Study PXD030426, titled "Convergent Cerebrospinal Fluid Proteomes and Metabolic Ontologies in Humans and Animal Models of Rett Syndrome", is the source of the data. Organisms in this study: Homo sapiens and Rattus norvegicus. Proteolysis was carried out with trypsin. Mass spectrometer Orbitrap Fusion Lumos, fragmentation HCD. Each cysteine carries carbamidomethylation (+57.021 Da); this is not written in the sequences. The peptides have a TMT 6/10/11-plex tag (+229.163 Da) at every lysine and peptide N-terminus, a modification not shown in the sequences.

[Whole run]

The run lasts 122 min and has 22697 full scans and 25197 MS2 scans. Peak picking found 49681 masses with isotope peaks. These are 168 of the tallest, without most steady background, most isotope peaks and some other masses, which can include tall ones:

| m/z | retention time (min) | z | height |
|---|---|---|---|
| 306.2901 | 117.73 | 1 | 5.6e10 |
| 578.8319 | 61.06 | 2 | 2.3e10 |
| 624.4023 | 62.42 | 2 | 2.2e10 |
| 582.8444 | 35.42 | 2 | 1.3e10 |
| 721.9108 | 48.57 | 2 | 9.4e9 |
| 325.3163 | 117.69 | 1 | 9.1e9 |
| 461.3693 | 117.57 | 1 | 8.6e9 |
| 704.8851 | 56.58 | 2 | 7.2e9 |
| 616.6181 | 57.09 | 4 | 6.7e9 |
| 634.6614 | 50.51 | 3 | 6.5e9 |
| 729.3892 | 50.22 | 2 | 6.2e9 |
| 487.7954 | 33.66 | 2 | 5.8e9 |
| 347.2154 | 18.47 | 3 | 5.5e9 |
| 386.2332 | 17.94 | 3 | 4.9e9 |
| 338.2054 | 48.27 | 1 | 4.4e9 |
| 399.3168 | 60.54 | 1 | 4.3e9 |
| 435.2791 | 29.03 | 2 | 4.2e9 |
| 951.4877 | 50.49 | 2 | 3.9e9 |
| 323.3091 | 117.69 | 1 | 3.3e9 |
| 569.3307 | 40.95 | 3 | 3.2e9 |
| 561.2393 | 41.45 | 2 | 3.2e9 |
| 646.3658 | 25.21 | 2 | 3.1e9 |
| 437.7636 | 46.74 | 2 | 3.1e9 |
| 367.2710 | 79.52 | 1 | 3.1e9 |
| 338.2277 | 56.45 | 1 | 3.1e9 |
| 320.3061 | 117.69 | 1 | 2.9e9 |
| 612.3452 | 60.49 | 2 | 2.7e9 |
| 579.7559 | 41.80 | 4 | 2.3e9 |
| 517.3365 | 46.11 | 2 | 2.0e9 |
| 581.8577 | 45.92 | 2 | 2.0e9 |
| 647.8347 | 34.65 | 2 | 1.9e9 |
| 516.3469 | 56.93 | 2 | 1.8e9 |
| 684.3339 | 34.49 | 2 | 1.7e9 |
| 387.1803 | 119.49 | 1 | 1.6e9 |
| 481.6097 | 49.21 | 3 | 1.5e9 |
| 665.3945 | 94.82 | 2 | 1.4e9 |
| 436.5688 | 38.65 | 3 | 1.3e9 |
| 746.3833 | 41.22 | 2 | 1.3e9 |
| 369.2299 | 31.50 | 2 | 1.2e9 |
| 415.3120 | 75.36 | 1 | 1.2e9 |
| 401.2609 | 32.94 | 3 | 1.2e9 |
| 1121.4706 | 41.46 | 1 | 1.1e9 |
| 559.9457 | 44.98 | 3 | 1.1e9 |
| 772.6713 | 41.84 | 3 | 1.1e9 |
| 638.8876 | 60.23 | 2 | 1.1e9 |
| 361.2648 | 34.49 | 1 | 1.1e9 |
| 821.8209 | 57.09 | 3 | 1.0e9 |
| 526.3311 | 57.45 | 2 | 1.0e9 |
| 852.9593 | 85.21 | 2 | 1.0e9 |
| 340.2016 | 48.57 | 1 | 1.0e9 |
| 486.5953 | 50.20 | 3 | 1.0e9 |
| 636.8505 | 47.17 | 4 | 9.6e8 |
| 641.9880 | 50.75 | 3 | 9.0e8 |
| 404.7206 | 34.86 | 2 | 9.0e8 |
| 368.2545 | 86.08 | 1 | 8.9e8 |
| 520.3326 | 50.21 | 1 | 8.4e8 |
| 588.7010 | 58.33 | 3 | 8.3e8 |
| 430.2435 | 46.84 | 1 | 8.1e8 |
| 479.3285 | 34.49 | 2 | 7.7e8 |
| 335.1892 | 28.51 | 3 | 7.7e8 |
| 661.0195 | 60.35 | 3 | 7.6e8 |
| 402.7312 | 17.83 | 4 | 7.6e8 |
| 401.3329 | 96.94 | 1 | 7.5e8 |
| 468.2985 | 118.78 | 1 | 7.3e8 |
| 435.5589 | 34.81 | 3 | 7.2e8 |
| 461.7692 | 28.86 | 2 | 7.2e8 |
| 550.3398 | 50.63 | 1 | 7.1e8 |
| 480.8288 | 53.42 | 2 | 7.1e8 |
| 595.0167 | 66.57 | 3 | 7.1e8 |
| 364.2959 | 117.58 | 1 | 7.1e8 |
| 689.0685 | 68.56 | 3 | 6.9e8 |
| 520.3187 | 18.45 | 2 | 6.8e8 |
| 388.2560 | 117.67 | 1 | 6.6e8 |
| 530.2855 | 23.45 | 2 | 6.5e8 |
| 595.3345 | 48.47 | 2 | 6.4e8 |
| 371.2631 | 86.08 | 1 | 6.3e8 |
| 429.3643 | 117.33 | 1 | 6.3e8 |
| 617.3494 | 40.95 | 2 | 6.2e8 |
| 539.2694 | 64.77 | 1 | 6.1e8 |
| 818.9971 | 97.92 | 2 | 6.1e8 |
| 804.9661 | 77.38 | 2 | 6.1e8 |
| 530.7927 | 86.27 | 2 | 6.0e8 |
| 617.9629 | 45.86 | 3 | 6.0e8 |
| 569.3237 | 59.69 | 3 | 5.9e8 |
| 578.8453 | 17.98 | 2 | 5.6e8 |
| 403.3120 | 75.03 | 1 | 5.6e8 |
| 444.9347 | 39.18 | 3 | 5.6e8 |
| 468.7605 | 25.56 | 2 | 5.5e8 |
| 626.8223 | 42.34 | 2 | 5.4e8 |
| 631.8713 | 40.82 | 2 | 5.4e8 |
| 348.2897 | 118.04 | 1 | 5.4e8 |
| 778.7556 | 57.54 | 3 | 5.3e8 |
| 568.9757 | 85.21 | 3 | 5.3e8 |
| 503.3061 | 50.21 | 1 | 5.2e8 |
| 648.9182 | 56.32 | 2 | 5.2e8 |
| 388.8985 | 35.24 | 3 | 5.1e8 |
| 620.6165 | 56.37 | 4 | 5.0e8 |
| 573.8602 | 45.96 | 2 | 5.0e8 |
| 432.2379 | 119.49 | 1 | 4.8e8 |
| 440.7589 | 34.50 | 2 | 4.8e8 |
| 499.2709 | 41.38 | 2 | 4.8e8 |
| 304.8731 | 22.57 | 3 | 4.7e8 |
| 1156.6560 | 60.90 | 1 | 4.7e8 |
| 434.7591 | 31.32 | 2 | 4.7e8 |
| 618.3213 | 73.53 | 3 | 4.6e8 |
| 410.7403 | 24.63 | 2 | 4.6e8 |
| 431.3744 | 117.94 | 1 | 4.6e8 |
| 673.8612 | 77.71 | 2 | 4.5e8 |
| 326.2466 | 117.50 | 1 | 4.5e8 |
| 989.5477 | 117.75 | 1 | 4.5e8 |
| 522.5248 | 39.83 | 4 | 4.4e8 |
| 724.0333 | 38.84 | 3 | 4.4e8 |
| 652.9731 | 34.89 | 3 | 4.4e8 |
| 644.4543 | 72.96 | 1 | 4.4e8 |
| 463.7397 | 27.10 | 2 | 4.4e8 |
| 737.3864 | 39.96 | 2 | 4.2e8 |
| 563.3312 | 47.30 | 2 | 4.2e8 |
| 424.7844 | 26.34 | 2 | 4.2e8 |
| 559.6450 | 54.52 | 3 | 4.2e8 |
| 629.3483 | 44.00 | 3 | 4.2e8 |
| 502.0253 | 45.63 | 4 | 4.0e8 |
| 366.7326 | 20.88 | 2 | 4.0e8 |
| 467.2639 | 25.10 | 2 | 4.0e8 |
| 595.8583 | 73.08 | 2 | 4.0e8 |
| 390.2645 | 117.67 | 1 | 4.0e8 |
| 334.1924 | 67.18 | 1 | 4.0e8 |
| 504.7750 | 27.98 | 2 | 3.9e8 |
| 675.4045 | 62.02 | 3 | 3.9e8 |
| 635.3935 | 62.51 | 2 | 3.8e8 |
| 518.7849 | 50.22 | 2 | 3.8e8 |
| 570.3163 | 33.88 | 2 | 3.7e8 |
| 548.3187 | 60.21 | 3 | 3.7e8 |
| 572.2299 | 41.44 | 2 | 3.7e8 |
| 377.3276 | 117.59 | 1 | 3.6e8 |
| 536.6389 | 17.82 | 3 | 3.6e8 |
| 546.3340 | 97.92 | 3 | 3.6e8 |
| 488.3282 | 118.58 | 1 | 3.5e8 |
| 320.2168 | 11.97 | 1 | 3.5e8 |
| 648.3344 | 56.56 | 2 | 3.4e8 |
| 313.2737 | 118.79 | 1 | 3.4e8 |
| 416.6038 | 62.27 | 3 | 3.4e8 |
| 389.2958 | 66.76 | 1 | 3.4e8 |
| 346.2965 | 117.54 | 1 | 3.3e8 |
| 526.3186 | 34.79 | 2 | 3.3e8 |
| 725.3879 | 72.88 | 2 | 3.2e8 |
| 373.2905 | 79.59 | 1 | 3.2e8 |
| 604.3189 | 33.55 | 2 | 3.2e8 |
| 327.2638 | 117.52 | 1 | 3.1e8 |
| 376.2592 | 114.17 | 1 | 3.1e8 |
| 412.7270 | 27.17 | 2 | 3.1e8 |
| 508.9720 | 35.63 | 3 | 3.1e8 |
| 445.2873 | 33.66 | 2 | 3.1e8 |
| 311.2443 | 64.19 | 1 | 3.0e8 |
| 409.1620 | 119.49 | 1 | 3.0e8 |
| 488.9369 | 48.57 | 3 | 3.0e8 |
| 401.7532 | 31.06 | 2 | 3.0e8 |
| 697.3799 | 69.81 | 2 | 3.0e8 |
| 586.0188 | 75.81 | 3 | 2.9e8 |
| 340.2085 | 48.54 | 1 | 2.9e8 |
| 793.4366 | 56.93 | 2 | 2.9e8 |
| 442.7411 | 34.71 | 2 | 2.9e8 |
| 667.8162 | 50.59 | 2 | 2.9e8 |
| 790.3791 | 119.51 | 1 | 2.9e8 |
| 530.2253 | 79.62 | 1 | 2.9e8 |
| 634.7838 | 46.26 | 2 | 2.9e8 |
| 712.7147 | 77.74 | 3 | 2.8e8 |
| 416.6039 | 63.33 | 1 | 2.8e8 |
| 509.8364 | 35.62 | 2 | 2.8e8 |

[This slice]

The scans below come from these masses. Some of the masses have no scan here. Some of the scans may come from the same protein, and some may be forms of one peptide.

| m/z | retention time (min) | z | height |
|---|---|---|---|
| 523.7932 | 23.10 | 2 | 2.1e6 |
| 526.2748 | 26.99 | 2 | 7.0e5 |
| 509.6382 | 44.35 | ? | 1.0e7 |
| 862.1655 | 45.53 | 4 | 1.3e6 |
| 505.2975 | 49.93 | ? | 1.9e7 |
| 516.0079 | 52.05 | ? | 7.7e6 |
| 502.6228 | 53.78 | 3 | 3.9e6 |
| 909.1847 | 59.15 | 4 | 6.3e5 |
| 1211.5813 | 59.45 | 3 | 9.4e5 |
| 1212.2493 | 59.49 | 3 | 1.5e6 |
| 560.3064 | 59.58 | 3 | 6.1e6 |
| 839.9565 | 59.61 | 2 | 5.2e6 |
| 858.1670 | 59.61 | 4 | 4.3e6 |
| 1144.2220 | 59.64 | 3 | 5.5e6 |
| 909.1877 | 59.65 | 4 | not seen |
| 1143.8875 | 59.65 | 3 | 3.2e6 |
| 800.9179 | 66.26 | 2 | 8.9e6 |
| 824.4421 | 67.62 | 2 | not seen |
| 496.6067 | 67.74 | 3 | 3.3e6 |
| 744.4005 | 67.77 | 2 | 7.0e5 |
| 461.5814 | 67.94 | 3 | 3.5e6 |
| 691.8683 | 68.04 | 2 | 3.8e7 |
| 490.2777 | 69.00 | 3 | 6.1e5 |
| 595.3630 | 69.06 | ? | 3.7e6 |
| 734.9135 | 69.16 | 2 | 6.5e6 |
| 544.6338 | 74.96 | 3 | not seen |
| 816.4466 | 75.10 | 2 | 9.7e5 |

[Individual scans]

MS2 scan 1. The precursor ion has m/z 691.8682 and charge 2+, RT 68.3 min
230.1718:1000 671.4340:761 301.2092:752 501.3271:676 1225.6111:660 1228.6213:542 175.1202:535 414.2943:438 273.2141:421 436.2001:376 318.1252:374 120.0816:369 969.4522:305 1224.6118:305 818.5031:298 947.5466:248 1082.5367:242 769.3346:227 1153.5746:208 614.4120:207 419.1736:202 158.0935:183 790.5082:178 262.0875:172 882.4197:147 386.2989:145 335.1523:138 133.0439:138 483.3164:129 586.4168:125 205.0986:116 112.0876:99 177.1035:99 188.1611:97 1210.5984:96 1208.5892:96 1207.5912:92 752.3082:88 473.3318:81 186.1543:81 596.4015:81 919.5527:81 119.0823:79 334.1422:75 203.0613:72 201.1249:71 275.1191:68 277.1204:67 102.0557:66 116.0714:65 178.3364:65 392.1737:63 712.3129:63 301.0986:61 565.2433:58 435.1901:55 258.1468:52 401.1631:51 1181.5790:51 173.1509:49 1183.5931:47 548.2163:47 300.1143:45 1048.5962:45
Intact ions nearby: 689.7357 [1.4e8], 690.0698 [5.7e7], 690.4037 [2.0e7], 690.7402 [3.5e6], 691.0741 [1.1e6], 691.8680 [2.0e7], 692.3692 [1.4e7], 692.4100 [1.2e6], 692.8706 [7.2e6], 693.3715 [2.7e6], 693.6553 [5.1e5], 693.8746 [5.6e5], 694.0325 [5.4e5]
Call: ALSIGFETCR (0.99)
From: CD44 antigen (CD44, P16070, Homo sapiens)
Peak identities: 102.0557 -> imm. E, 112.0876 -> imm. R-NH3, 120.0816 -> imm. F, 133.0439 -> imm. C(cam), 158.0935 -> y1-NH3, 175.1202 -> y1, 177.1035 -> internal GF-CO, 201.1249 -> internal LS, 205.0986 -> internal GF, 230.1718 -> tag ion, 258.1468 -> internal SIG, 262.0875 -> internal TC, 273.2141 -> a1, 277.1204 -> internal FE, 301.2092 -> b1, 318.1252 -> y2-NH3, 334.1422 -> internal GFE, 335.1523 -> y2, 386.2989 -> a2, 414.2943 -> b2, 419.1736 -> y3-NH3, 435.1901 -> internal GFET, 436.2001 -> y3, 473.3318 -> a3, 483.3164 -> b3-H2O, 501.3271 -> b3, 548.2163 -> y4-NH3, 565.2433 -> y4, 586.4168 -> a4, 596.4015 -> b4-H2O, 614.4120 -> b4, 671.4340 -> b5, 712.3129 -> y5, 752.3082 -> y6-NH3, 769.3346 -> y6, 790.5082 -> a6, 818.5031 -> b6, 882.4197 -> y7, 919.5527 -> a7, 947.5466 -> b7, 969.4522 -> y8, 1048.5962 -> b8, 1082.5367 -> y9

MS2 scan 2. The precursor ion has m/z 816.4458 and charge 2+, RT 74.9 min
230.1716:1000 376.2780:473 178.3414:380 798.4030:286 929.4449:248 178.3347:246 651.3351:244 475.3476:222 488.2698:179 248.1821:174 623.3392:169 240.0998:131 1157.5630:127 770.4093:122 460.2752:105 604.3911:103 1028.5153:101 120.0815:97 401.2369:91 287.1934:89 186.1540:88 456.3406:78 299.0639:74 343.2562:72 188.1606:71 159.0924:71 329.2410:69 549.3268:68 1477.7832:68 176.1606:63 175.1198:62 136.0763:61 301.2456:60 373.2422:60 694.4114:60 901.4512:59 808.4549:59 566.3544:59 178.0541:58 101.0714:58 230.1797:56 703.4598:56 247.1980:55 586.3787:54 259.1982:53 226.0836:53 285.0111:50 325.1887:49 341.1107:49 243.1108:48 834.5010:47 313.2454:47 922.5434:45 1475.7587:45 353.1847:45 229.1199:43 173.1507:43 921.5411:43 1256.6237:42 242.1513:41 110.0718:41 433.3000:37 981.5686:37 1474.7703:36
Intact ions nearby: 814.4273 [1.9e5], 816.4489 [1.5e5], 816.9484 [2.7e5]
Call: GNSYFMVEVK (0.99)
From: Beta-Ala-His dipeptidase (CNDP1, Q96KN2, Homo sapiens)
Peak identities: 120.0815 -> imm. F, 136.0763 -> imm. Y, 230.1716 -> tag ion, 259.1982 -> a1, 287.1934 -> b1, 373.2422 -> a2, 376.2780 -> y1, 401.2369 -> b2, 460.2752 -> a3, 475.3476 -> y2, 488.2698 -> b3, 586.3787 -> y3-H2O, 604.3911 -> y3, 623.3392 -> a4, 651.3351 -> b4, 703.4598 -> y4, 770.4093 -> a5, 798.4030 -> b5, 834.5010 -> y5, 901.4512 -> a6, 929.4449 -> b6, 981.5686 -> y6, 1028.5153 -> b7, 1157.5630 -> b8, 1256.6237 -> b9

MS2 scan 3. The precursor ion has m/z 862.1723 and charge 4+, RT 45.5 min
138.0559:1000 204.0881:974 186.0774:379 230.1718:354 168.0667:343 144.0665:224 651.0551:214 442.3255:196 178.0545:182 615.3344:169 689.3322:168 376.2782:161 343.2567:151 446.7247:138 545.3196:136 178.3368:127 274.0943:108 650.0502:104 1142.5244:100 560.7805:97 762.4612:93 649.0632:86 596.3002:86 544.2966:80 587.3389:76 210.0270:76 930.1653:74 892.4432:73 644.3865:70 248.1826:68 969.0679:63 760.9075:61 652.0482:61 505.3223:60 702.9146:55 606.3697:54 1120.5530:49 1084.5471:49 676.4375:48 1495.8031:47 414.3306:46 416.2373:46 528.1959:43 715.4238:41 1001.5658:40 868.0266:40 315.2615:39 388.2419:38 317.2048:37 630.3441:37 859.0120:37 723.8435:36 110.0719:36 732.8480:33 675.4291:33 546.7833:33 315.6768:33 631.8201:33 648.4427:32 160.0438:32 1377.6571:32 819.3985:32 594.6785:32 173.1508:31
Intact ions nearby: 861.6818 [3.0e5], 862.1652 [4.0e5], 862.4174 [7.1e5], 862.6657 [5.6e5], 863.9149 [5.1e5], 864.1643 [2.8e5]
Call: none found

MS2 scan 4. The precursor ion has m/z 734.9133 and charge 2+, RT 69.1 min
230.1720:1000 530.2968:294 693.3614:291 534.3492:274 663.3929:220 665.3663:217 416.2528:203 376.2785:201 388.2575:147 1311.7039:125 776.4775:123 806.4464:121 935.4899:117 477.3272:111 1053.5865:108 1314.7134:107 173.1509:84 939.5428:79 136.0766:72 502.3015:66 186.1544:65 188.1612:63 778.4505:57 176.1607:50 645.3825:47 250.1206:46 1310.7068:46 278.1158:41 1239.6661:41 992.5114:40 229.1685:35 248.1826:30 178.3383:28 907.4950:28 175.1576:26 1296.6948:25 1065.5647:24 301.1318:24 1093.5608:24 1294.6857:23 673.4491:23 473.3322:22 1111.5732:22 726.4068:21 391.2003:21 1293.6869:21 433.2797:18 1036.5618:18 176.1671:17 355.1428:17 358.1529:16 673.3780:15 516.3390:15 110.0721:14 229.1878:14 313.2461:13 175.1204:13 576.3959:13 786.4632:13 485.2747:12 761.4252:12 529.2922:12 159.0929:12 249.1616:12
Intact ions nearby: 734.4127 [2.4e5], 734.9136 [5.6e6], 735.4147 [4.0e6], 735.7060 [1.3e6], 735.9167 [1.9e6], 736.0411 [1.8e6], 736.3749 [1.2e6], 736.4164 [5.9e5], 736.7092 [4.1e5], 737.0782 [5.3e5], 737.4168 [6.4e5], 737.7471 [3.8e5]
Call: WNYIEGTK (0.99)
From: Beta-Ala-His dipeptidase (CNDP1, Q96KN2, Homo sapiens)
Peak identities: 136.0766 -> imm. Y, 159.0929 -> imm. W, 230.1720 -> tag ion, 250.1206 -> internal NY-CO, 278.1158 -> internal NY, 376.2785 -> y1, 388.2575 -> a1, 391.2003 -> internal NYI, 416.2528 -> b1, 477.3272 -> y2, 502.3015 -> a2, 516.3390 -> y3-H2O, 530.2968 -> b2, 534.3492 -> y3, 645.3825 -> y4-H2O, 663.3929 -> y4, 665.3663 -> a3, 693.3614 -> b3, 726.4068 -> precursor-NH3++, 776.4775 -> y5, 778.4505 -> a4, 806.4464 -> b4, 907.4950 -> a5, 935.4899 -> b5, 939.5428 -> y6, 992.5114 -> b6, 1036.5618 -> y7-NH3, 1053.5865 -> y7, 1065.5647 -> a7, 1093.5608 -> b7

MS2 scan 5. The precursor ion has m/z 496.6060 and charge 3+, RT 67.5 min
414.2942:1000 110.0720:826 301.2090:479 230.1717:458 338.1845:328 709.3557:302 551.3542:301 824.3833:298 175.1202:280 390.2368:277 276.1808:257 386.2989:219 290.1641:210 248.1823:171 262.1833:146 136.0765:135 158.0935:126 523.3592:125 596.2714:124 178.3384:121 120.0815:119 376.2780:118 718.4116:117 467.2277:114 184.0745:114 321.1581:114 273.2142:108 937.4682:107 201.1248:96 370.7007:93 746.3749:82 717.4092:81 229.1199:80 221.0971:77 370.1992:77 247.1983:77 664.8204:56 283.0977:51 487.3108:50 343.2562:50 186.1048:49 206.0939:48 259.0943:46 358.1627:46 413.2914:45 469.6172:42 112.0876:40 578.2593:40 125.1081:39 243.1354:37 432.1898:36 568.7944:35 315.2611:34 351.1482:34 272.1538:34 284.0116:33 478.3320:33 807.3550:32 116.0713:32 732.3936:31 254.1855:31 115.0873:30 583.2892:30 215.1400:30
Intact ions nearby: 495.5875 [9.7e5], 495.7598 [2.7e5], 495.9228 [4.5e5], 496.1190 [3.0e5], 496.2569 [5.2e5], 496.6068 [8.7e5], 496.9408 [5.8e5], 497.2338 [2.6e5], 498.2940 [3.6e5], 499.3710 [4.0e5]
Call: AIHLDLEEYR (0.99)
From: Beta-Ala-His dipeptidase (CNDP1, Q96KN2, Homo sapiens)
Peak identities: 110.0720 -> imm. H, 112.0876 -> imm. R-NH3, 136.0765 -> imm. Y, 158.0935 -> y1-NH3, 175.1202 -> y1, 201.1248 -> internal LD-CO, 215.1400 -> internal LE-CO, 229.1199 -> internal LD, 230.1717 -> tag ion, 243.1354 -> internal LE, 259.0943 -> internal EE, 273.2142 -> a1, 276.1808 -> b3++, 301.2090 -> b1, 321.1581 -> y2-NH3, 338.1845 -> y2, 358.1627 -> internal DLE, 386.2989 -> a2, 390.2368 -> b5++, 414.2942 -> b2, 467.2277 -> y3, 523.3592 -> a3, 551.3542 -> b3, 578.2593 -> y4-H2O, 596.2714 -> y4, 709.3557 -> y5, 807.3550 -> y6-NH3, 824.3833 -> y6, 937.4682 -> y7

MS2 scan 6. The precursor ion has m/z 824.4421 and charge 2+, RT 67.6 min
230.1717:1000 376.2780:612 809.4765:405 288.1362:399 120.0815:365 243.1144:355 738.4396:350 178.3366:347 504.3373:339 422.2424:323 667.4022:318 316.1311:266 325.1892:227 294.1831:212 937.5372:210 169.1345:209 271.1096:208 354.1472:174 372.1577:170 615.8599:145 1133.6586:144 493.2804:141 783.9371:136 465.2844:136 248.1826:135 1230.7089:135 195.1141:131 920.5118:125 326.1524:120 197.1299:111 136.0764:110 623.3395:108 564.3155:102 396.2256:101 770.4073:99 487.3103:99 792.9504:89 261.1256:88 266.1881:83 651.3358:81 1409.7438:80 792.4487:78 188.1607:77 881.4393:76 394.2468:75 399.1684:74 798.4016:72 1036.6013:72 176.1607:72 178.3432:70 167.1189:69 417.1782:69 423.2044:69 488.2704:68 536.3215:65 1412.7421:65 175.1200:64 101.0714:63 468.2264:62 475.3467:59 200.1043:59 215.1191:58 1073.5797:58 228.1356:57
Relative to scan 2, the neutral mass is about 15.99 Da heavier. The peaks in common include scan 2's b3, b4, b5, y1 and y2.
Call: GNSYFM[+15.9949]VEVK (0.90)
From: Beta-Ala-His dipeptidase (CNDP1, Q96KN2, Homo sapiens)
Peak identities: 120.0815 -> imm. F, 136.0764 -> imm. Y, 230.1717 -> tag ion, 376.2780 -> y1, 475.3467 -> y2, 488.2704 -> b3, 623.3395 -> a4, 651.3358 -> b4, 770.4073 -> a5, 792.4487 -> precursor-CH4SO++, 792.9504 -> precursor-CH4SO++ M+1, 798.4016 -> b5, 881.4393 -> b6-CH4SO

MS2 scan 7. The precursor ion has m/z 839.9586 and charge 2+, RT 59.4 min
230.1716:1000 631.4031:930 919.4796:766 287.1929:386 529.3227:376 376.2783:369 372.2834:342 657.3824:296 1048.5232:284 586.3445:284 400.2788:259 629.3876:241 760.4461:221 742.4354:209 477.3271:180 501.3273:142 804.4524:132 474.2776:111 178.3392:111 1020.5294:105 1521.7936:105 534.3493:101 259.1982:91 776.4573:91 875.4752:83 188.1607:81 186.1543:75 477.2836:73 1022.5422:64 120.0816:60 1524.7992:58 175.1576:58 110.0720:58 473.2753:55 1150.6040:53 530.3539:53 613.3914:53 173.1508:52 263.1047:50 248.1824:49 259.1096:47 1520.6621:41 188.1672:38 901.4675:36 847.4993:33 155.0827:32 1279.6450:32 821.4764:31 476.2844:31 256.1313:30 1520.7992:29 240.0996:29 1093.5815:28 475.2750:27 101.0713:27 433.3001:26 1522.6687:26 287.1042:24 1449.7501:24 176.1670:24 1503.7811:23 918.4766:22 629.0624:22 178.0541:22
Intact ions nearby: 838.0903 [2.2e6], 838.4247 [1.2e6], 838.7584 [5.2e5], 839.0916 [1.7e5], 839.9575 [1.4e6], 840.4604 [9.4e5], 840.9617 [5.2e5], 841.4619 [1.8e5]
Call: GIEGAFDEPGTK (0.99)
From: Beta-Ala-His dipeptidase (CNDP1, Q96KN2, Homo sapiens)
Peak identities: 120.0816 -> imm. F, 155.0827 -> internal PG, 230.1716 -> tag ion, 256.1313 -> internal PGT, 259.1982 -> a1, 263.1047 -> internal FD, 287.1929 -> b1, 372.2834 -> a2, 376.2783 -> y1, 400.2788 -> b2, 477.3271 -> y2, 501.3273 -> a3, 529.3227 -> b3, 534.3493 -> y3, 586.3445 -> b4, 613.3914 -> y4-H2O, 629.3876 -> a5, 631.4031 -> y4, 657.3824 -> b5, 742.4354 -> y5-H2O, 760.4461 -> y5, 776.4573 -> a6, 804.4524 -> b6, 875.4752 -> y6, 901.4675 -> b7-H2O, 919.4796 -> b7, 1020.5294 -> a8, 1022.5422 -> y7, 1048.5232 -> b8, 1093.5815 -> y8, 1150.6040 -> y9, 1279.6450 -> y10

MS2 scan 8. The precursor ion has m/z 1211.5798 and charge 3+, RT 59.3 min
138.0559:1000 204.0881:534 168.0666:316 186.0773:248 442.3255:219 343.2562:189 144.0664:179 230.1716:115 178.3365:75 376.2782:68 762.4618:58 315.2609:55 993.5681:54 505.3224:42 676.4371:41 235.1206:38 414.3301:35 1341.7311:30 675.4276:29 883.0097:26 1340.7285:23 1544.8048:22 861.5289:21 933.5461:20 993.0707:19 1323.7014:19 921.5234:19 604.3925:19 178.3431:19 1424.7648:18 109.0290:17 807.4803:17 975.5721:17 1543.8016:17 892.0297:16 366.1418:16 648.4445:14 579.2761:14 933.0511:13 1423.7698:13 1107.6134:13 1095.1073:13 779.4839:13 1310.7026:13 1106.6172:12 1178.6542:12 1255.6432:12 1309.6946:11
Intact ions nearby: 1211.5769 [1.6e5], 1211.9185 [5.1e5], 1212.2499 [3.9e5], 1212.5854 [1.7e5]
Call: no confident match

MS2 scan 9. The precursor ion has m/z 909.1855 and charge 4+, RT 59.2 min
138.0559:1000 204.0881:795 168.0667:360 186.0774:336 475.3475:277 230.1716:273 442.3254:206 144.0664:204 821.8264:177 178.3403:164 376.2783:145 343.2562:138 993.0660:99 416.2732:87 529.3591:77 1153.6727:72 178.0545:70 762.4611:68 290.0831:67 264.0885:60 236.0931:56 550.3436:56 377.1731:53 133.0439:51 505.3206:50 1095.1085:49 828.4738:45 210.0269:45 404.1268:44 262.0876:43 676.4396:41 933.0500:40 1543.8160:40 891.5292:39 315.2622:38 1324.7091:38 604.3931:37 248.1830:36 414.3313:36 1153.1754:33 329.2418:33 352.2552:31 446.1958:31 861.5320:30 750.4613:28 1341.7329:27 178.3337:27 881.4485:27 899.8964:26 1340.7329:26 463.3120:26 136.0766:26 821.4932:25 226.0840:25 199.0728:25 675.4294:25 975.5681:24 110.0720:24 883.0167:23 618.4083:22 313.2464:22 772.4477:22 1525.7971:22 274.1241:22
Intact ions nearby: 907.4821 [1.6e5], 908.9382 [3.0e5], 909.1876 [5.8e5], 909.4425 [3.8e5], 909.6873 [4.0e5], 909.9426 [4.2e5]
Call: LVPHMNVSAVEK with an N-glycan of about 1851 Da, composition not settled, taking the precursor as the M+1 isotope peak (0.90)
From: Beta-Ala-His dipeptidase (CNDP1, Q96KN2, Homo sapiens)
Peak identities: 110.0720 -> imm. H, 138.0559 -> HexNAc fragment oxonium, 144.0664 -> HexNAc fragment oxonium, 168.0667 -> HexNAc-2H2O oxonium, 186.0774 -> HexNAc-H2O oxonium, 204.0881 -> HexNAc oxonium, 230.1716 -> tag ion, 315.2622 -> a1, 343.2562 -> b1, 376.2783 -> y1, 414.3313 -> a2, 442.3254 -> b2, 505.3206 -> y2, 604.3931 -> y3, 675.4294 -> y4, 676.4396 -> b4, 762.4611 -> y5, 861.5320 -> y6, 891.5292 -> Y0++, 975.5681 -> y7, 993.0660 -> Y1++, 1340.7329 -> y10, 1341.7329 -> y10 M+1

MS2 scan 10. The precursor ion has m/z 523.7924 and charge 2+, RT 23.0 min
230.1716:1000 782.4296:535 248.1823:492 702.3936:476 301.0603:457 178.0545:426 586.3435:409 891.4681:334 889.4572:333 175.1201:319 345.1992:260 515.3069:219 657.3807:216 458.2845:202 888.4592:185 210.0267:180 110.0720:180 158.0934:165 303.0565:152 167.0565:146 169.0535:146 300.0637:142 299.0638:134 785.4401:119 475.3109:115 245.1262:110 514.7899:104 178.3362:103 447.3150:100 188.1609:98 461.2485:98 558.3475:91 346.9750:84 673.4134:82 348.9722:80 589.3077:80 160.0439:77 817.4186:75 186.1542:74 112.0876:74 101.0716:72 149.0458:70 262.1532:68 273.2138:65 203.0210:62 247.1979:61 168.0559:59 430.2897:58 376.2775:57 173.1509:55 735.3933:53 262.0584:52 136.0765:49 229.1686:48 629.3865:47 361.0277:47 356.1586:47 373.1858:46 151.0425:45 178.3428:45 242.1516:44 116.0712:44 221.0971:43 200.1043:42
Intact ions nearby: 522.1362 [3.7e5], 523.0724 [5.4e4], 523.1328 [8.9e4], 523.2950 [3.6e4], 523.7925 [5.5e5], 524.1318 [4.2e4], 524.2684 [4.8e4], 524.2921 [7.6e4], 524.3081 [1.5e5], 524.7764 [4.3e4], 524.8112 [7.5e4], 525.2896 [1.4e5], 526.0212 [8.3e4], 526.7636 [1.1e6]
Call: DLQAQSR (0.99)
From: Plexin-B1 (PLXNB1, O43157, Homo sapiens)
Peak identities: 101.0716 -> imm. Q, 112.0876 -> imm. R-NH3, 158.0934 -> y1-NH3, 175.1201 -> y1, 230.1716 -> tag ion, 245.1262 -> y2-NH3, 262.1532 -> y2, 345.1992 -> b1, 373.1858 -> y3-NH3, 430.2897 -> a2, 458.2845 -> b2, 461.2485 -> y4, 514.7899 -> precursor-H2O++, 558.3475 -> a3, 586.3435 -> b3, 589.3077 -> y5, 629.3865 -> a4, 657.3807 -> b4, 702.3936 -> y6, 785.4401 -> b5

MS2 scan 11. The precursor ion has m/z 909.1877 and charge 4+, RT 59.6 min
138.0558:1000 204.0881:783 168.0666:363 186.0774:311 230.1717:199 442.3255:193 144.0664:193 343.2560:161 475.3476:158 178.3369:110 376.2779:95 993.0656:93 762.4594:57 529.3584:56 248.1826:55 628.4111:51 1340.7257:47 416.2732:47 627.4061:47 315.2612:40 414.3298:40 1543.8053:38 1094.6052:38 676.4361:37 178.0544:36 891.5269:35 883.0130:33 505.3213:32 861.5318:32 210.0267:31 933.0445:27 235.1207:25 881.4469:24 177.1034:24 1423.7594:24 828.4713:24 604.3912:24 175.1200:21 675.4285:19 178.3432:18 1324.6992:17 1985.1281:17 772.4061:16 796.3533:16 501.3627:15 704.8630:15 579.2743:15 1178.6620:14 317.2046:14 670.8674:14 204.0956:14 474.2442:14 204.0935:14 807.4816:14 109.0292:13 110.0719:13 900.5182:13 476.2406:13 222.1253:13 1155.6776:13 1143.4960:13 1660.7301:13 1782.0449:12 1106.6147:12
Call: LVPHMNVSAVEK carrying about 1851 Da of N-glycan of unsettled composition, taking the precursor as the M+1 isotope peak (0.90)
From: Beta-Ala-His dipeptidase (CNDP1, Q96KN2, Homo sapiens)
Peak identities: 110.0719 -> imm. H, 138.0558 -> HexNAc fragment oxonium, 144.0664 -> HexNAc fragment oxonium, 168.0666 -> HexNAc-2H2O oxonium, 186.0774 -> HexNAc-H2O oxonium, 204.0881 -> HexNAc oxonium, 230.1717 -> tag ion, 235.1207 -> internal PH, 315.2612 -> a1, 343.2560 -> b1, 376.2779 -> y1, 414.3298 -> a2, 442.3255 -> b2, 505.3213 -> y2, 579.2743 -> internal PHMNV, 604.3912 -> y3, 670.8674 -> y10++, 675.4285 -> y4, 676.4361 -> b4, 762.4594 -> y5, 807.4816 -> b5, 861.5318 -> y6, 891.5269 -> Y0++, 993.0656 -> Y1++, 1094.6052 -> Y2++, 1106.6147 -> y8, 1178.6620 -> b9, 1340.7257 -> y10, 1782.0449 -> Y0, 1985.1281 -> Y1

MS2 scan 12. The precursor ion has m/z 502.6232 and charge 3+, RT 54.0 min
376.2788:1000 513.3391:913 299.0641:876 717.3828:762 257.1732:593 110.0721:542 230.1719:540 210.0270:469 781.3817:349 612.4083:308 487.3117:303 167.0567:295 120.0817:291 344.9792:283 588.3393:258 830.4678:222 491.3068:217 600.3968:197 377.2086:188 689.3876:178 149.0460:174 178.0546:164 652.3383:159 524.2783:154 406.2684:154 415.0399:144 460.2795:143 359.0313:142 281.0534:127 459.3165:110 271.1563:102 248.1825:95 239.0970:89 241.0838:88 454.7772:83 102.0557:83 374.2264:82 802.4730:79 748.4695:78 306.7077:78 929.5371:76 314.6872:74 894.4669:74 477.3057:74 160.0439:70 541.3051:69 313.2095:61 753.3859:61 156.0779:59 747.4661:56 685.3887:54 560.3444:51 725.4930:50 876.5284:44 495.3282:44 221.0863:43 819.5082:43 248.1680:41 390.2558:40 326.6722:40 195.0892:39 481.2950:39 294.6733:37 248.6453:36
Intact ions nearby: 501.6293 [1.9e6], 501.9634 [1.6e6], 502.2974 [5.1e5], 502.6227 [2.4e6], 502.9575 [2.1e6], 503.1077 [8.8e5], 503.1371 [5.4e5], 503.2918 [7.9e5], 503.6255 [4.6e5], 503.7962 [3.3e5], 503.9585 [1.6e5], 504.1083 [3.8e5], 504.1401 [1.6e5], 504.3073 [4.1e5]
Call: M[+15.9949]FQEIVHK (0.99)
From: Beta-Ala-His dipeptidase (CNDP1, Q96KN2, Homo sapiens)
Peak identities: 102.0557 -> imm. E, 110.0721 -> imm. H, 120.0817 -> imm. F, 230.1719 -> tag ion, 257.1732 -> y2++, 306.7077 -> y3++, 376.2788 -> y1, 377.2086 -> b1, 460.2795 -> b2-CH4SO, 481.2950 -> precursor-CH4SO+++, 495.3282 -> y2-H2O, 513.3391 -> y2, 524.2783 -> b2, 588.3393 -> b3-CH4SO, 612.4083 -> y3, 652.3383 -> b3, 717.3828 -> b4-CH4SO, 725.4930 -> y4, 753.3859 -> a4, 781.3817 -> b4, 830.4678 -> b5-CH4SO, 894.4669 -> b5, 929.5371 -> b6-CH4SO
Another precursor seems to contribute: SGIIFAGHDK (3+, m/z 501.63): 374.2264 -> b2, 487.3117 -> b3, 491.3068 -> y2, 600.3968 -> b4, 685.3887 -> y4, 747.4661 -> b5

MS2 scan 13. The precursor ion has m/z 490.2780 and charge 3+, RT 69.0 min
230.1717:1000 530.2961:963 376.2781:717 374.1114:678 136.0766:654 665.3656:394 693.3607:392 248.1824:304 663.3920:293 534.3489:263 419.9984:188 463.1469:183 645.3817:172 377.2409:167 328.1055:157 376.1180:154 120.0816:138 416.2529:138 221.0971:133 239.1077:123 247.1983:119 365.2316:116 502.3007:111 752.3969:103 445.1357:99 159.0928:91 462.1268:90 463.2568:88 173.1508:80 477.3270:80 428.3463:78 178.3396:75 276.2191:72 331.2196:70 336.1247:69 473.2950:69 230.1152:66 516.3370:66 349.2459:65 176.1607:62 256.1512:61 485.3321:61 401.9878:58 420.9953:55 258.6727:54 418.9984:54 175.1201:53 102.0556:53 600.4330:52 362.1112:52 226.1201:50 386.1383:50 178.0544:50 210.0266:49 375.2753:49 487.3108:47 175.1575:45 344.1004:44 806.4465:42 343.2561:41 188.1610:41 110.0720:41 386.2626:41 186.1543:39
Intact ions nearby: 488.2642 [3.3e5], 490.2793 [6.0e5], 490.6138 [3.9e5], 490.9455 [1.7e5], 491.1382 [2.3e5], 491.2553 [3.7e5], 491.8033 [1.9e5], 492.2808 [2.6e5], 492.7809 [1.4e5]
The same neutral mass as scan 4, at another charge and at about the same time. Shared peaks include that scan's b1, b2, b3, b4, y1, y2, y3 and y4.
Call: WNYIEGTK (0.99)
From: Beta-Ala-His dipeptidase (CNDP1, Q96KN2, Homo sapiens)
Peak identities: 102.0556 -> imm. E, 136.0766 -> imm. Y, 159.0928 -> imm. W, 230.1717 -> tag ion, 258.6727 -> y3-H2O++, 376.2781 -> y1, 416.2529 -> b1, 477.3270 -> y2, 502.3007 -> a2, 516.3370 -> y3-H2O, 530.2961 -> b2, 534.3489 -> y3, 645.3817 -> y4-H2O, 663.3920 -> y4, 665.3656 -> a3, 693.3607 -> b3, 806.4465 -> b4

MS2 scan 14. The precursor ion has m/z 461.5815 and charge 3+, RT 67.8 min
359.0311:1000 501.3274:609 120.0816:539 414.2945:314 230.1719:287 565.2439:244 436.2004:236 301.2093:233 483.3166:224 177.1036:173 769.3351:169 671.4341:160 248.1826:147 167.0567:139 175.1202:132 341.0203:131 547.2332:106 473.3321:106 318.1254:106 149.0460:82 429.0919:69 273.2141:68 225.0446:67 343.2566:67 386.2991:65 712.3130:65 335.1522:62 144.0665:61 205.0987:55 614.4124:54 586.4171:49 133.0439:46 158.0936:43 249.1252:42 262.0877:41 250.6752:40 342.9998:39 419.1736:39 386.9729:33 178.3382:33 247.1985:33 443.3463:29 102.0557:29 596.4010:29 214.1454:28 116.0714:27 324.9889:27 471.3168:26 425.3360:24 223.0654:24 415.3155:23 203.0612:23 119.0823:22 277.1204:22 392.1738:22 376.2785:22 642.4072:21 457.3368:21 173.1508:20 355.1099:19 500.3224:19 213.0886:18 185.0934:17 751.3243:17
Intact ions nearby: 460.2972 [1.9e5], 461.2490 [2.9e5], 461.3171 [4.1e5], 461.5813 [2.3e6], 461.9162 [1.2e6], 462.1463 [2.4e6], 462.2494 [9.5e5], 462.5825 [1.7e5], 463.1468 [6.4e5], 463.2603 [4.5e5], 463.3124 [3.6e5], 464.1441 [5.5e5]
Same neutral mass as scan 1, in a different charge state. Recurring here: scan 1's b4, b5, y1, y2, y3, y4, y5 and y6.
Call: ALSIGFETCR (0.99)
From: CD44 antigen (CD44, P16070, Homo sapiens)
Peak identities: 102.0557 -> imm. E, 120.0816 -> imm. F, 133.0439 -> imm. C(cam), 158.0936 -> y1-NH3, 175.1202 -> y1, 177.1036 -> internal GF-CO, 205.0987 -> internal GF, 230.1719 -> tag ion, 249.1252 -> internal FE-CO, 262.0877 -> internal TC, 273.2141 -> a1, 277.1204 -> internal FE, 301.2093 -> b1, 318.1254 -> y2-NH3, 335.1522 -> y2, 386.2991 -> a2, 414.2945 -> b2, 419.1736 -> y3-NH3, 436.2004 -> y3, 473.3321 -> a3, 483.3166 -> b3-H2O, 501.3274 -> b3, 547.2332 -> y4-H2O, 565.2439 -> y4, 586.4171 -> a4, 596.4010 -> b4-H2O, 614.4124 -> b4, 671.4341 -> b5, 712.3130 -> y5, 751.3243 -> y6-H2O, 769.3351 -> y6

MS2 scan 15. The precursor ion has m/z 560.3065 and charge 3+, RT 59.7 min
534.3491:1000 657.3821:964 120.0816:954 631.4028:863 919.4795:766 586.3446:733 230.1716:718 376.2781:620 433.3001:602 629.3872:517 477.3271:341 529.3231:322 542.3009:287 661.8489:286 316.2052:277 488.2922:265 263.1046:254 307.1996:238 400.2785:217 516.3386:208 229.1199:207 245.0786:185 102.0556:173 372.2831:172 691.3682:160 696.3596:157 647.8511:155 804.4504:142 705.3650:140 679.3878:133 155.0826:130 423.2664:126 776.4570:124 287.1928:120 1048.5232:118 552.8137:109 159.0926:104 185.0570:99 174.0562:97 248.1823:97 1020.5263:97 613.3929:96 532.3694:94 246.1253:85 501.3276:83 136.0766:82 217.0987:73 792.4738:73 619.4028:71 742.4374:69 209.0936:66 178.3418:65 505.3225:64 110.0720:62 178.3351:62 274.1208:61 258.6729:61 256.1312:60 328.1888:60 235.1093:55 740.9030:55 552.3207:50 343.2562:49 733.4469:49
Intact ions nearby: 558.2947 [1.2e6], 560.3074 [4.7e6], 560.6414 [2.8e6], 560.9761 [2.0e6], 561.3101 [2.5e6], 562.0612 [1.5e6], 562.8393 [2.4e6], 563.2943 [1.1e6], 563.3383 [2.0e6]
The same neutral mass as scan 7, at another charge and at about the same time. Recurring here: that scan's b5, b6, b7, b8, y1, y2, y3 and y4.
Call: GIEGAFDEPGTK (0.99)
From: Beta-Ala-His dipeptidase (CNDP1, Q96KN2, Homo sapiens)
Peak identities: 102.0556 -> imm. E, 120.0816 -> imm. F, 155.0826 -> internal PG, 230.1716 -> tag ion, 235.1093 -> internal FD-CO, 245.0786 -> internal DE, 256.1312 -> internal PGT, 258.6729 -> y3-H2O++, 263.1046 -> internal FD, 287.1928 -> b1, 307.1996 -> y4-H2O++, 316.2052 -> y4++, 372.2831 -> a2, 376.2781 -> y1, 400.2785 -> b2, 477.3271 -> y2, 501.3276 -> a3, 516.3386 -> y3-H2O, 529.3231 -> b3, 534.3491 -> y3, 586.3446 -> b4, 613.3929 -> y4-H2O, 629.3872 -> a5, 631.4028 -> y4, 657.3821 -> b5, 742.4374 -> y5-H2O, 776.4570 -> a6, 804.4504 -> b6, 919.4795 -> b7, 1020.5263 -> a8, 1048.5232 -> b8

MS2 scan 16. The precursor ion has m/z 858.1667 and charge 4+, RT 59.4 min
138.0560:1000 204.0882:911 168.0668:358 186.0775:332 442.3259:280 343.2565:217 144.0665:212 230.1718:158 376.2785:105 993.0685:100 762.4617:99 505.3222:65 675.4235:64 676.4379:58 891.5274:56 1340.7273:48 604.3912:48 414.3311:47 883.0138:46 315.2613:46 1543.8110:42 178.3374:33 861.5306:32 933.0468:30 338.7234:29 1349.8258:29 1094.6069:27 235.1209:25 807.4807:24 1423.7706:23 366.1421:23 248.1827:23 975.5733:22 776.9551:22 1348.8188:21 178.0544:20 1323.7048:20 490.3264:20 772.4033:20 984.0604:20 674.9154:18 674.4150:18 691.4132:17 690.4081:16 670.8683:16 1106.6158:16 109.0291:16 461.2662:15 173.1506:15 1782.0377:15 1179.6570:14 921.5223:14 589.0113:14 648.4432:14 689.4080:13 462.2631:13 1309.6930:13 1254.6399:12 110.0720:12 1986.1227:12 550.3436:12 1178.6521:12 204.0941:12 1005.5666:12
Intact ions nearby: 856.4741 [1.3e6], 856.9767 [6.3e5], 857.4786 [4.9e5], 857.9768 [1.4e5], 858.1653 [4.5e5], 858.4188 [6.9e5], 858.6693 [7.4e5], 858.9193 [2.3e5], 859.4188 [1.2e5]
Call: LVPHMNVSAVEK, glycosylated (about 1648 Da of glycan, composition uncertain) (0.90)
From: Beta-Ala-His dipeptidase (CNDP1, Q96KN2, Homo sapiens)
Peak identities: 110.0720 -> imm. H, 138.0560 -> HexNAc fragment oxonium, 144.0665 -> HexNAc fragment oxonium, 168.0668 -> HexNAc-2H2O oxonium, 186.0775 -> HexNAc-H2O oxonium, 204.0882 -> HexNAc oxonium, 230.1718 -> tag ion, 235.1209 -> internal PH, 315.2613 -> a1, 338.7234 -> b4++, 343.2565 -> b1, 366.1421 -> HexHexNAc oxonium, 376.2785 -> y1, 414.3311 -> a2, 442.3259 -> b2, 461.2662 -> b6++, 505.3222 -> y2, 604.3912 -> y3, 648.4432 -> a4, 670.8683 -> y10++, 675.4235 -> y4, 676.4379 -> b4, 762.4617 -> y5, 807.4807 -> b5, 861.5306 -> y6, 891.5274 -> Y0++, 921.5223 -> b6, 975.5733 -> y7, 993.0685 -> Y1++, 1094.6069 -> Y2++, 1106.6158 -> y8, 1323.7048 -> y10-NH3, 1340.7273 -> y10, 1782.0377 -> Y0

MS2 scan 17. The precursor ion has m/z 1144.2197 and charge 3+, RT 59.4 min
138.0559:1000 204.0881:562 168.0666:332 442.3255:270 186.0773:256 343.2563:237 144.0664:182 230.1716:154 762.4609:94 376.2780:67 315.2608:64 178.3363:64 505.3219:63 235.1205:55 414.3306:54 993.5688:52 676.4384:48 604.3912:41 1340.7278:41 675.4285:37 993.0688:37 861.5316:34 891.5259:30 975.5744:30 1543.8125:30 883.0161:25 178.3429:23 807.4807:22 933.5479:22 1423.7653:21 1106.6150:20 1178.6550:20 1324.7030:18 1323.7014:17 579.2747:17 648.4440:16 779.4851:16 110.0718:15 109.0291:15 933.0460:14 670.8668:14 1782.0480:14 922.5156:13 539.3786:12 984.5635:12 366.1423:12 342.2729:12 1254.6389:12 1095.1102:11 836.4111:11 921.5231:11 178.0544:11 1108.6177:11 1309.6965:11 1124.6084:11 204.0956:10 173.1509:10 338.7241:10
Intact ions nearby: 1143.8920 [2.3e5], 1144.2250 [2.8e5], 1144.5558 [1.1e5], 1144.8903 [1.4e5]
Call: LVPHMNVSAVEK carrying about 1648 Da of N-glycan of unsettled composition, taking the precursor as the M+1 isotope peak (0.90)
From: Beta-Ala-His dipeptidase (CNDP1, Q96KN2, Homo sapiens)
Peak identities: 110.0718 -> imm. H, 138.0559 -> HexNAc fragment oxonium, 144.0664 -> HexNAc fragment oxonium, 168.0666 -> HexNAc-2H2O oxonium, 186.0773 -> HexNAc-H2O oxonium, 204.0881 -> HexNAc oxonium, 230.1716 -> tag ion, 235.1205 -> internal PH, 315.2608 -> a1, 338.7241 -> b4++, 343.2563 -> b1, 366.1423 -> HexHexNAc oxonium, 376.2780 -> y1, 414.3306 -> a2, 442.3255 -> b2, 505.3219 -> y2, 539.3786 -> b3, 579.2747 -> internal PHMNV, 604.3912 -> y3, 648.4440 -> a4, 670.8668 -> y10++, 675.4285 -> y4, 676.4384 -> b4, 762.4609 -> y5, 779.4851 -> a5, 807.4807 -> b5, 861.5316 -> y6, 891.5259 -> Y0++, 921.5231 -> b6, 975.5744 -> y7, 993.0688 -> Y1++, 993.5688 -> Y1++ M+1, 1106.6150 -> y8, 1178.6550 -> b9, 1323.7014 -> y10-NH3, 1324.7030 -> y10-NH3 M+1, 1340.7278 -> y10, 1782.0480 -> Y0

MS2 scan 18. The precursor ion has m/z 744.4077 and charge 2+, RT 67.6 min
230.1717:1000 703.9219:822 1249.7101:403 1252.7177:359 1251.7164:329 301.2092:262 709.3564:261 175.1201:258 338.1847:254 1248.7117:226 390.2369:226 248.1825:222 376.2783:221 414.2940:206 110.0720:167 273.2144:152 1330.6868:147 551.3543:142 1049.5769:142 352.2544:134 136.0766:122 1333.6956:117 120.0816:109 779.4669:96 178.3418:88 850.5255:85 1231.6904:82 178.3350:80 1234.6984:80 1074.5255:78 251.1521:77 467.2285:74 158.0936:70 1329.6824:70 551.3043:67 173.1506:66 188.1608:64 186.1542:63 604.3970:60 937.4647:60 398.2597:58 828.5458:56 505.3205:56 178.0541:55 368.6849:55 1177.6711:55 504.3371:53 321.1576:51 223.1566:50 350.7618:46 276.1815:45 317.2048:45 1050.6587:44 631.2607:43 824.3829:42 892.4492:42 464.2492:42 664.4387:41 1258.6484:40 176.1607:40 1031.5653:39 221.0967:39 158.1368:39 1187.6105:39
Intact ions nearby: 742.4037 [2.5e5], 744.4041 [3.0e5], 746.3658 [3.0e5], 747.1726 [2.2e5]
The same neutral mass as scan 5, in a different charge state and at about the same time. The peaks in common include scan 5's b3, b5++, y1, y2, y3, y5, y6 and y7.
Call: AIHLDLEEYR (0.99)
From: Beta-Ala-His dipeptidase (CNDP1, Q96KN2, Homo sapiens)
Peak identities: 110.0720 -> imm. H, 136.0766 -> imm. Y, 158.0936 -> y1-NH3, 175.1201 -> y1, 230.1717 -> tag ion, 273.2144 -> a1, 301.2092 -> b1, 321.1576 -> y2-NH3, 338.1847 -> y2, 390.2369 -> b5++, 414.2940 -> b2, 467.2285 -> y3, 551.3543 -> b3, 664.4387 -> b4, 709.3564 -> y5, 779.4669 -> b5, 824.3829 -> y6, 937.4647 -> y7, 1074.5255 -> y8, 1187.6105 -> y9

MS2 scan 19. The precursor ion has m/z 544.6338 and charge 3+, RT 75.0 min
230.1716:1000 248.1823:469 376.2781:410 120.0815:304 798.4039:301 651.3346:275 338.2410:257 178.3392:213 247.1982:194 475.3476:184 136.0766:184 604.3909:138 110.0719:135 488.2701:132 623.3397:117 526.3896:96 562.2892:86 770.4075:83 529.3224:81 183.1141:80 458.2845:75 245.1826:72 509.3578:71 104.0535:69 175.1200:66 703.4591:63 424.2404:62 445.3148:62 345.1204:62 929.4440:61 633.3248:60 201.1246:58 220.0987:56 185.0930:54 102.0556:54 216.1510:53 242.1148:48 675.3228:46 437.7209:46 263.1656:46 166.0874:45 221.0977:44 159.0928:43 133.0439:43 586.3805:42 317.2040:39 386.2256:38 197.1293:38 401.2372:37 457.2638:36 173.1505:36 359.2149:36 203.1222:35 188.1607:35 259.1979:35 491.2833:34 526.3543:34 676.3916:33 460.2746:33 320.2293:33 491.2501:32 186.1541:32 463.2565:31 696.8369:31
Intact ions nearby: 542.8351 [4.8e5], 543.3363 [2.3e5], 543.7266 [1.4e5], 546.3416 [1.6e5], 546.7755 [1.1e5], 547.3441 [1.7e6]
The same neutral mass as scan 2, at another charge and at about the same time. The peaks in common include scan 2's b3, b4, b5, b6, y1, y2, y3 and y4.
Call: GNSYFMVEVK (0.99)
From: Beta-Ala-His dipeptidase (CNDP1, Q96KN2, Homo sapiens)
Peak identities: 102.0556 -> imm. E, 104.0535 -> imm. M, 120.0815 -> imm. F, 136.0766 -> imm. Y, 230.1716 -> tag ion, 259.1979 -> a1, 376.2781 -> y1, 401.2372 -> b2, 460.2746 -> a3, 475.3476 -> y2, 488.2701 -> b3, 586.3805 -> y3-H2O, 604.3909 -> y3, 623.3397 -> a4, 633.3248 -> b4-H2O, 651.3346 -> b4, 703.4591 -> y4, 770.4075 -> a5, 798.4039 -> b5, 929.4440 -> b6

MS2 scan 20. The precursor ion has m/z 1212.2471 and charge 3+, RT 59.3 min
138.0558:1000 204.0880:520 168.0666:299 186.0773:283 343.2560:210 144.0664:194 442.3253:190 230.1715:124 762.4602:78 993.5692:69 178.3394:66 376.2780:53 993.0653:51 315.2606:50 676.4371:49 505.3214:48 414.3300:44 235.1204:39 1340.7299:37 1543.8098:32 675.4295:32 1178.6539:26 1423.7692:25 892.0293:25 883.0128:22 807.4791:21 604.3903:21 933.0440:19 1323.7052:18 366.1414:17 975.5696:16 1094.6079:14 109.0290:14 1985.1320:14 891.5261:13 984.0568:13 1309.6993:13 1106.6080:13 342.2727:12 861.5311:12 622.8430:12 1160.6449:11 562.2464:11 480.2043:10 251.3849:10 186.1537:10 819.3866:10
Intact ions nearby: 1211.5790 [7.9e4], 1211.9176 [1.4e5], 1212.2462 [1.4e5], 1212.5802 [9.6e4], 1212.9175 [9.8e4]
Call: LVPHMNVSAVEK plus an N-glycan near 1851 Da; its composition is open, taking the precursor as the M+2 isotope peak (0.90)
From: Beta-Ala-His dipeptidase (CNDP1, Q96KN2, Homo sapiens)
Peak identities: 138.0558 -> HexNAc fragment oxonium, 144.0664 -> HexNAc fragment oxonium, 168.0666 -> HexNAc-2H2O oxonium, 186.0773 -> HexNAc-H2O oxonium, 204.0880 -> HexNAc oxonium, 230.1715 -> tag ion, 235.1204 -> internal PH, 315.2606 -> a1, 343.2560 -> b1, 366.1414 -> HexHexNAc oxonium, 376.2780 -> y1, 414.3300 -> a2, 442.3253 -> b2, 480.2043 -> internal PHMN, 505.3214 -> y2, 604.3903 -> y3, 675.4295 -> y4, 676.4371 -> b4, 762.4602 -> y5, 807.4791 -> b5, 861.5311 -> y6, 891.5261 -> Y0++, 892.0293 -> Y0++ M+1, 975.5696 -> y7, 993.0653 -> Y1++, 993.5692 -> Y1++ M+1, 1094.6079 -> Y2++, 1106.6080 -> y8, 1160.6449 -> b9-H2O, 1178.6539 -> b9, 1323.7052 -> y10-NH3, 1340.7299 -> y10, 1985.1320 -> Y1

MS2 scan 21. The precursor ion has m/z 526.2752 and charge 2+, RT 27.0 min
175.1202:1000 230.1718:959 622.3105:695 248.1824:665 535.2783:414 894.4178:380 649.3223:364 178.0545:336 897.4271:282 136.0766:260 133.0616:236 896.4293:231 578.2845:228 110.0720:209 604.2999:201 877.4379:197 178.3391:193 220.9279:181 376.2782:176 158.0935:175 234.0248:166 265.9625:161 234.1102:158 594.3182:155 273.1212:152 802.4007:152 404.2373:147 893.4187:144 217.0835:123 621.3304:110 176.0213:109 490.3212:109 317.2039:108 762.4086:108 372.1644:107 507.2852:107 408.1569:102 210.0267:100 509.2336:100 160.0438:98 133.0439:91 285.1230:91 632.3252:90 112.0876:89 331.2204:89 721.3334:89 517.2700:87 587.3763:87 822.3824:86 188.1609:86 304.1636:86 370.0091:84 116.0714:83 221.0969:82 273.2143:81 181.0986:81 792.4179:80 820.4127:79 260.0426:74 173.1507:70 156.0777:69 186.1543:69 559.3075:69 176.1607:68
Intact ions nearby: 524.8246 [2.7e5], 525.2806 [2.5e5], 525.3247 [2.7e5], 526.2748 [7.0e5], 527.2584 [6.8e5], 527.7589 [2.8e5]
Call: TCSALDR (0.98)
From: Matrilin-3 (MATN3, O15232, Homo sapiens)
Peak identities: 112.0876 -> imm. R-NH3, 133.0439 -> imm. C(cam), 158.0935 -> y1-NH3, 175.1202 -> y1, 230.1718 -> tag ion, 273.1212 -> y2-NH3, 331.2204 -> b1, 517.2700 -> precursor-H2O++, 578.2845 -> b3, 621.3304 -> a4, 649.3223 -> b4, 721.3334 -> y6, 762.4086 -> b5, 877.4379 -> b6

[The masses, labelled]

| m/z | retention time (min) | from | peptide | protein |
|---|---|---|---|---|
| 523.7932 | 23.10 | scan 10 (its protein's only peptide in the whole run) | DLQAQSR | PLXNB1 (rests on one peptide) |
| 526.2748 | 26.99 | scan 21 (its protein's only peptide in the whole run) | TCSALDR | MATN3 (rests on one peptide) |
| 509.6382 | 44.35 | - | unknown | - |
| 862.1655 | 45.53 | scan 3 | unknown | - |
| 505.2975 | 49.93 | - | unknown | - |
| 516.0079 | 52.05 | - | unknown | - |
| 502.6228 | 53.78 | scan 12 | M[+15.9949]FQEIVHK | CNDP1 |
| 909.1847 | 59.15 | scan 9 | LVPHMNVSAVEK carrying about 1851 Da of N-glycan of unsettled composition, taking the precursor as the M+1 isotope peak | CNDP1 |
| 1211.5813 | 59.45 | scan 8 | unknown | - |
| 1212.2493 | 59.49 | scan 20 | LVPHMNVSAVEK with an N-glycan of about 1851 Da, composition not settled, taking the precursor as the M+2 isotope peak | CNDP1 |
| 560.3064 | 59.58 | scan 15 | GIEGAFDEPGTK | CNDP1 |
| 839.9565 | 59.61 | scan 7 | GIEGAFDEPGTK | CNDP1 |
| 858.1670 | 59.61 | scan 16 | LVPHMNVSAVEK carrying about 1648 Da of N-glycan of unsettled composition | CNDP1 |
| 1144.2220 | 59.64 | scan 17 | LVPHMNVSAVEK, glycosylated (about 1648 Da of glycan, composition uncertain), taking the precursor as the M+1 isotope peak | CNDP1 |
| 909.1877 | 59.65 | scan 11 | LVPHMNVSAVEK carrying about 1851 Da of N-glycan of unsettled composition, taking the precursor as the M+1 isotope peak | CNDP1 |
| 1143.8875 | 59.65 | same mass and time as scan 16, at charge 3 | LVPHMNVSAVEK plus an N-glycan near 1648 Da; its composition is open | CNDP1 |
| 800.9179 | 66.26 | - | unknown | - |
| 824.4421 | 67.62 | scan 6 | GNSYFM[+15.9949]VEVK | CNDP1 |
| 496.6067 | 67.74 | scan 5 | AIHLDLEEYR | CNDP1 |
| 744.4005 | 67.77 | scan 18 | AIHLDLEEYR | CNDP1 |
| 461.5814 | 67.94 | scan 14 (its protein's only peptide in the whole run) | ALSIGFETCR | CD44 (rests on one peptide) |
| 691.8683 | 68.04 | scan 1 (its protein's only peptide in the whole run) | ALSIGFETCR | CD44 (rests on one peptide) |
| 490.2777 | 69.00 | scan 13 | WNYIEGTK | CNDP1 |
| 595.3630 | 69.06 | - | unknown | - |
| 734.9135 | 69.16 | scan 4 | WNYIEGTK | CNDP1 |
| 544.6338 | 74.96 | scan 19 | GNSYFMVEVK | CNDP1 |
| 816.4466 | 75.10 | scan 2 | GNSYFMVEVK | CNDP1 |

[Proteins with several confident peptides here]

- Scans 2, 4, 5, 6, 7, 9, 11, 12, 13, 15, 16, 17, 18, 19 and 20: 6 peptides of Beta-Ala-His dipeptidase (CNDP1, Q96KN2, Homo sapiens). These scans cover residues 245-254, 312-321, 351-362, 377-388, 456-463 and 487-494 of its 507 residues.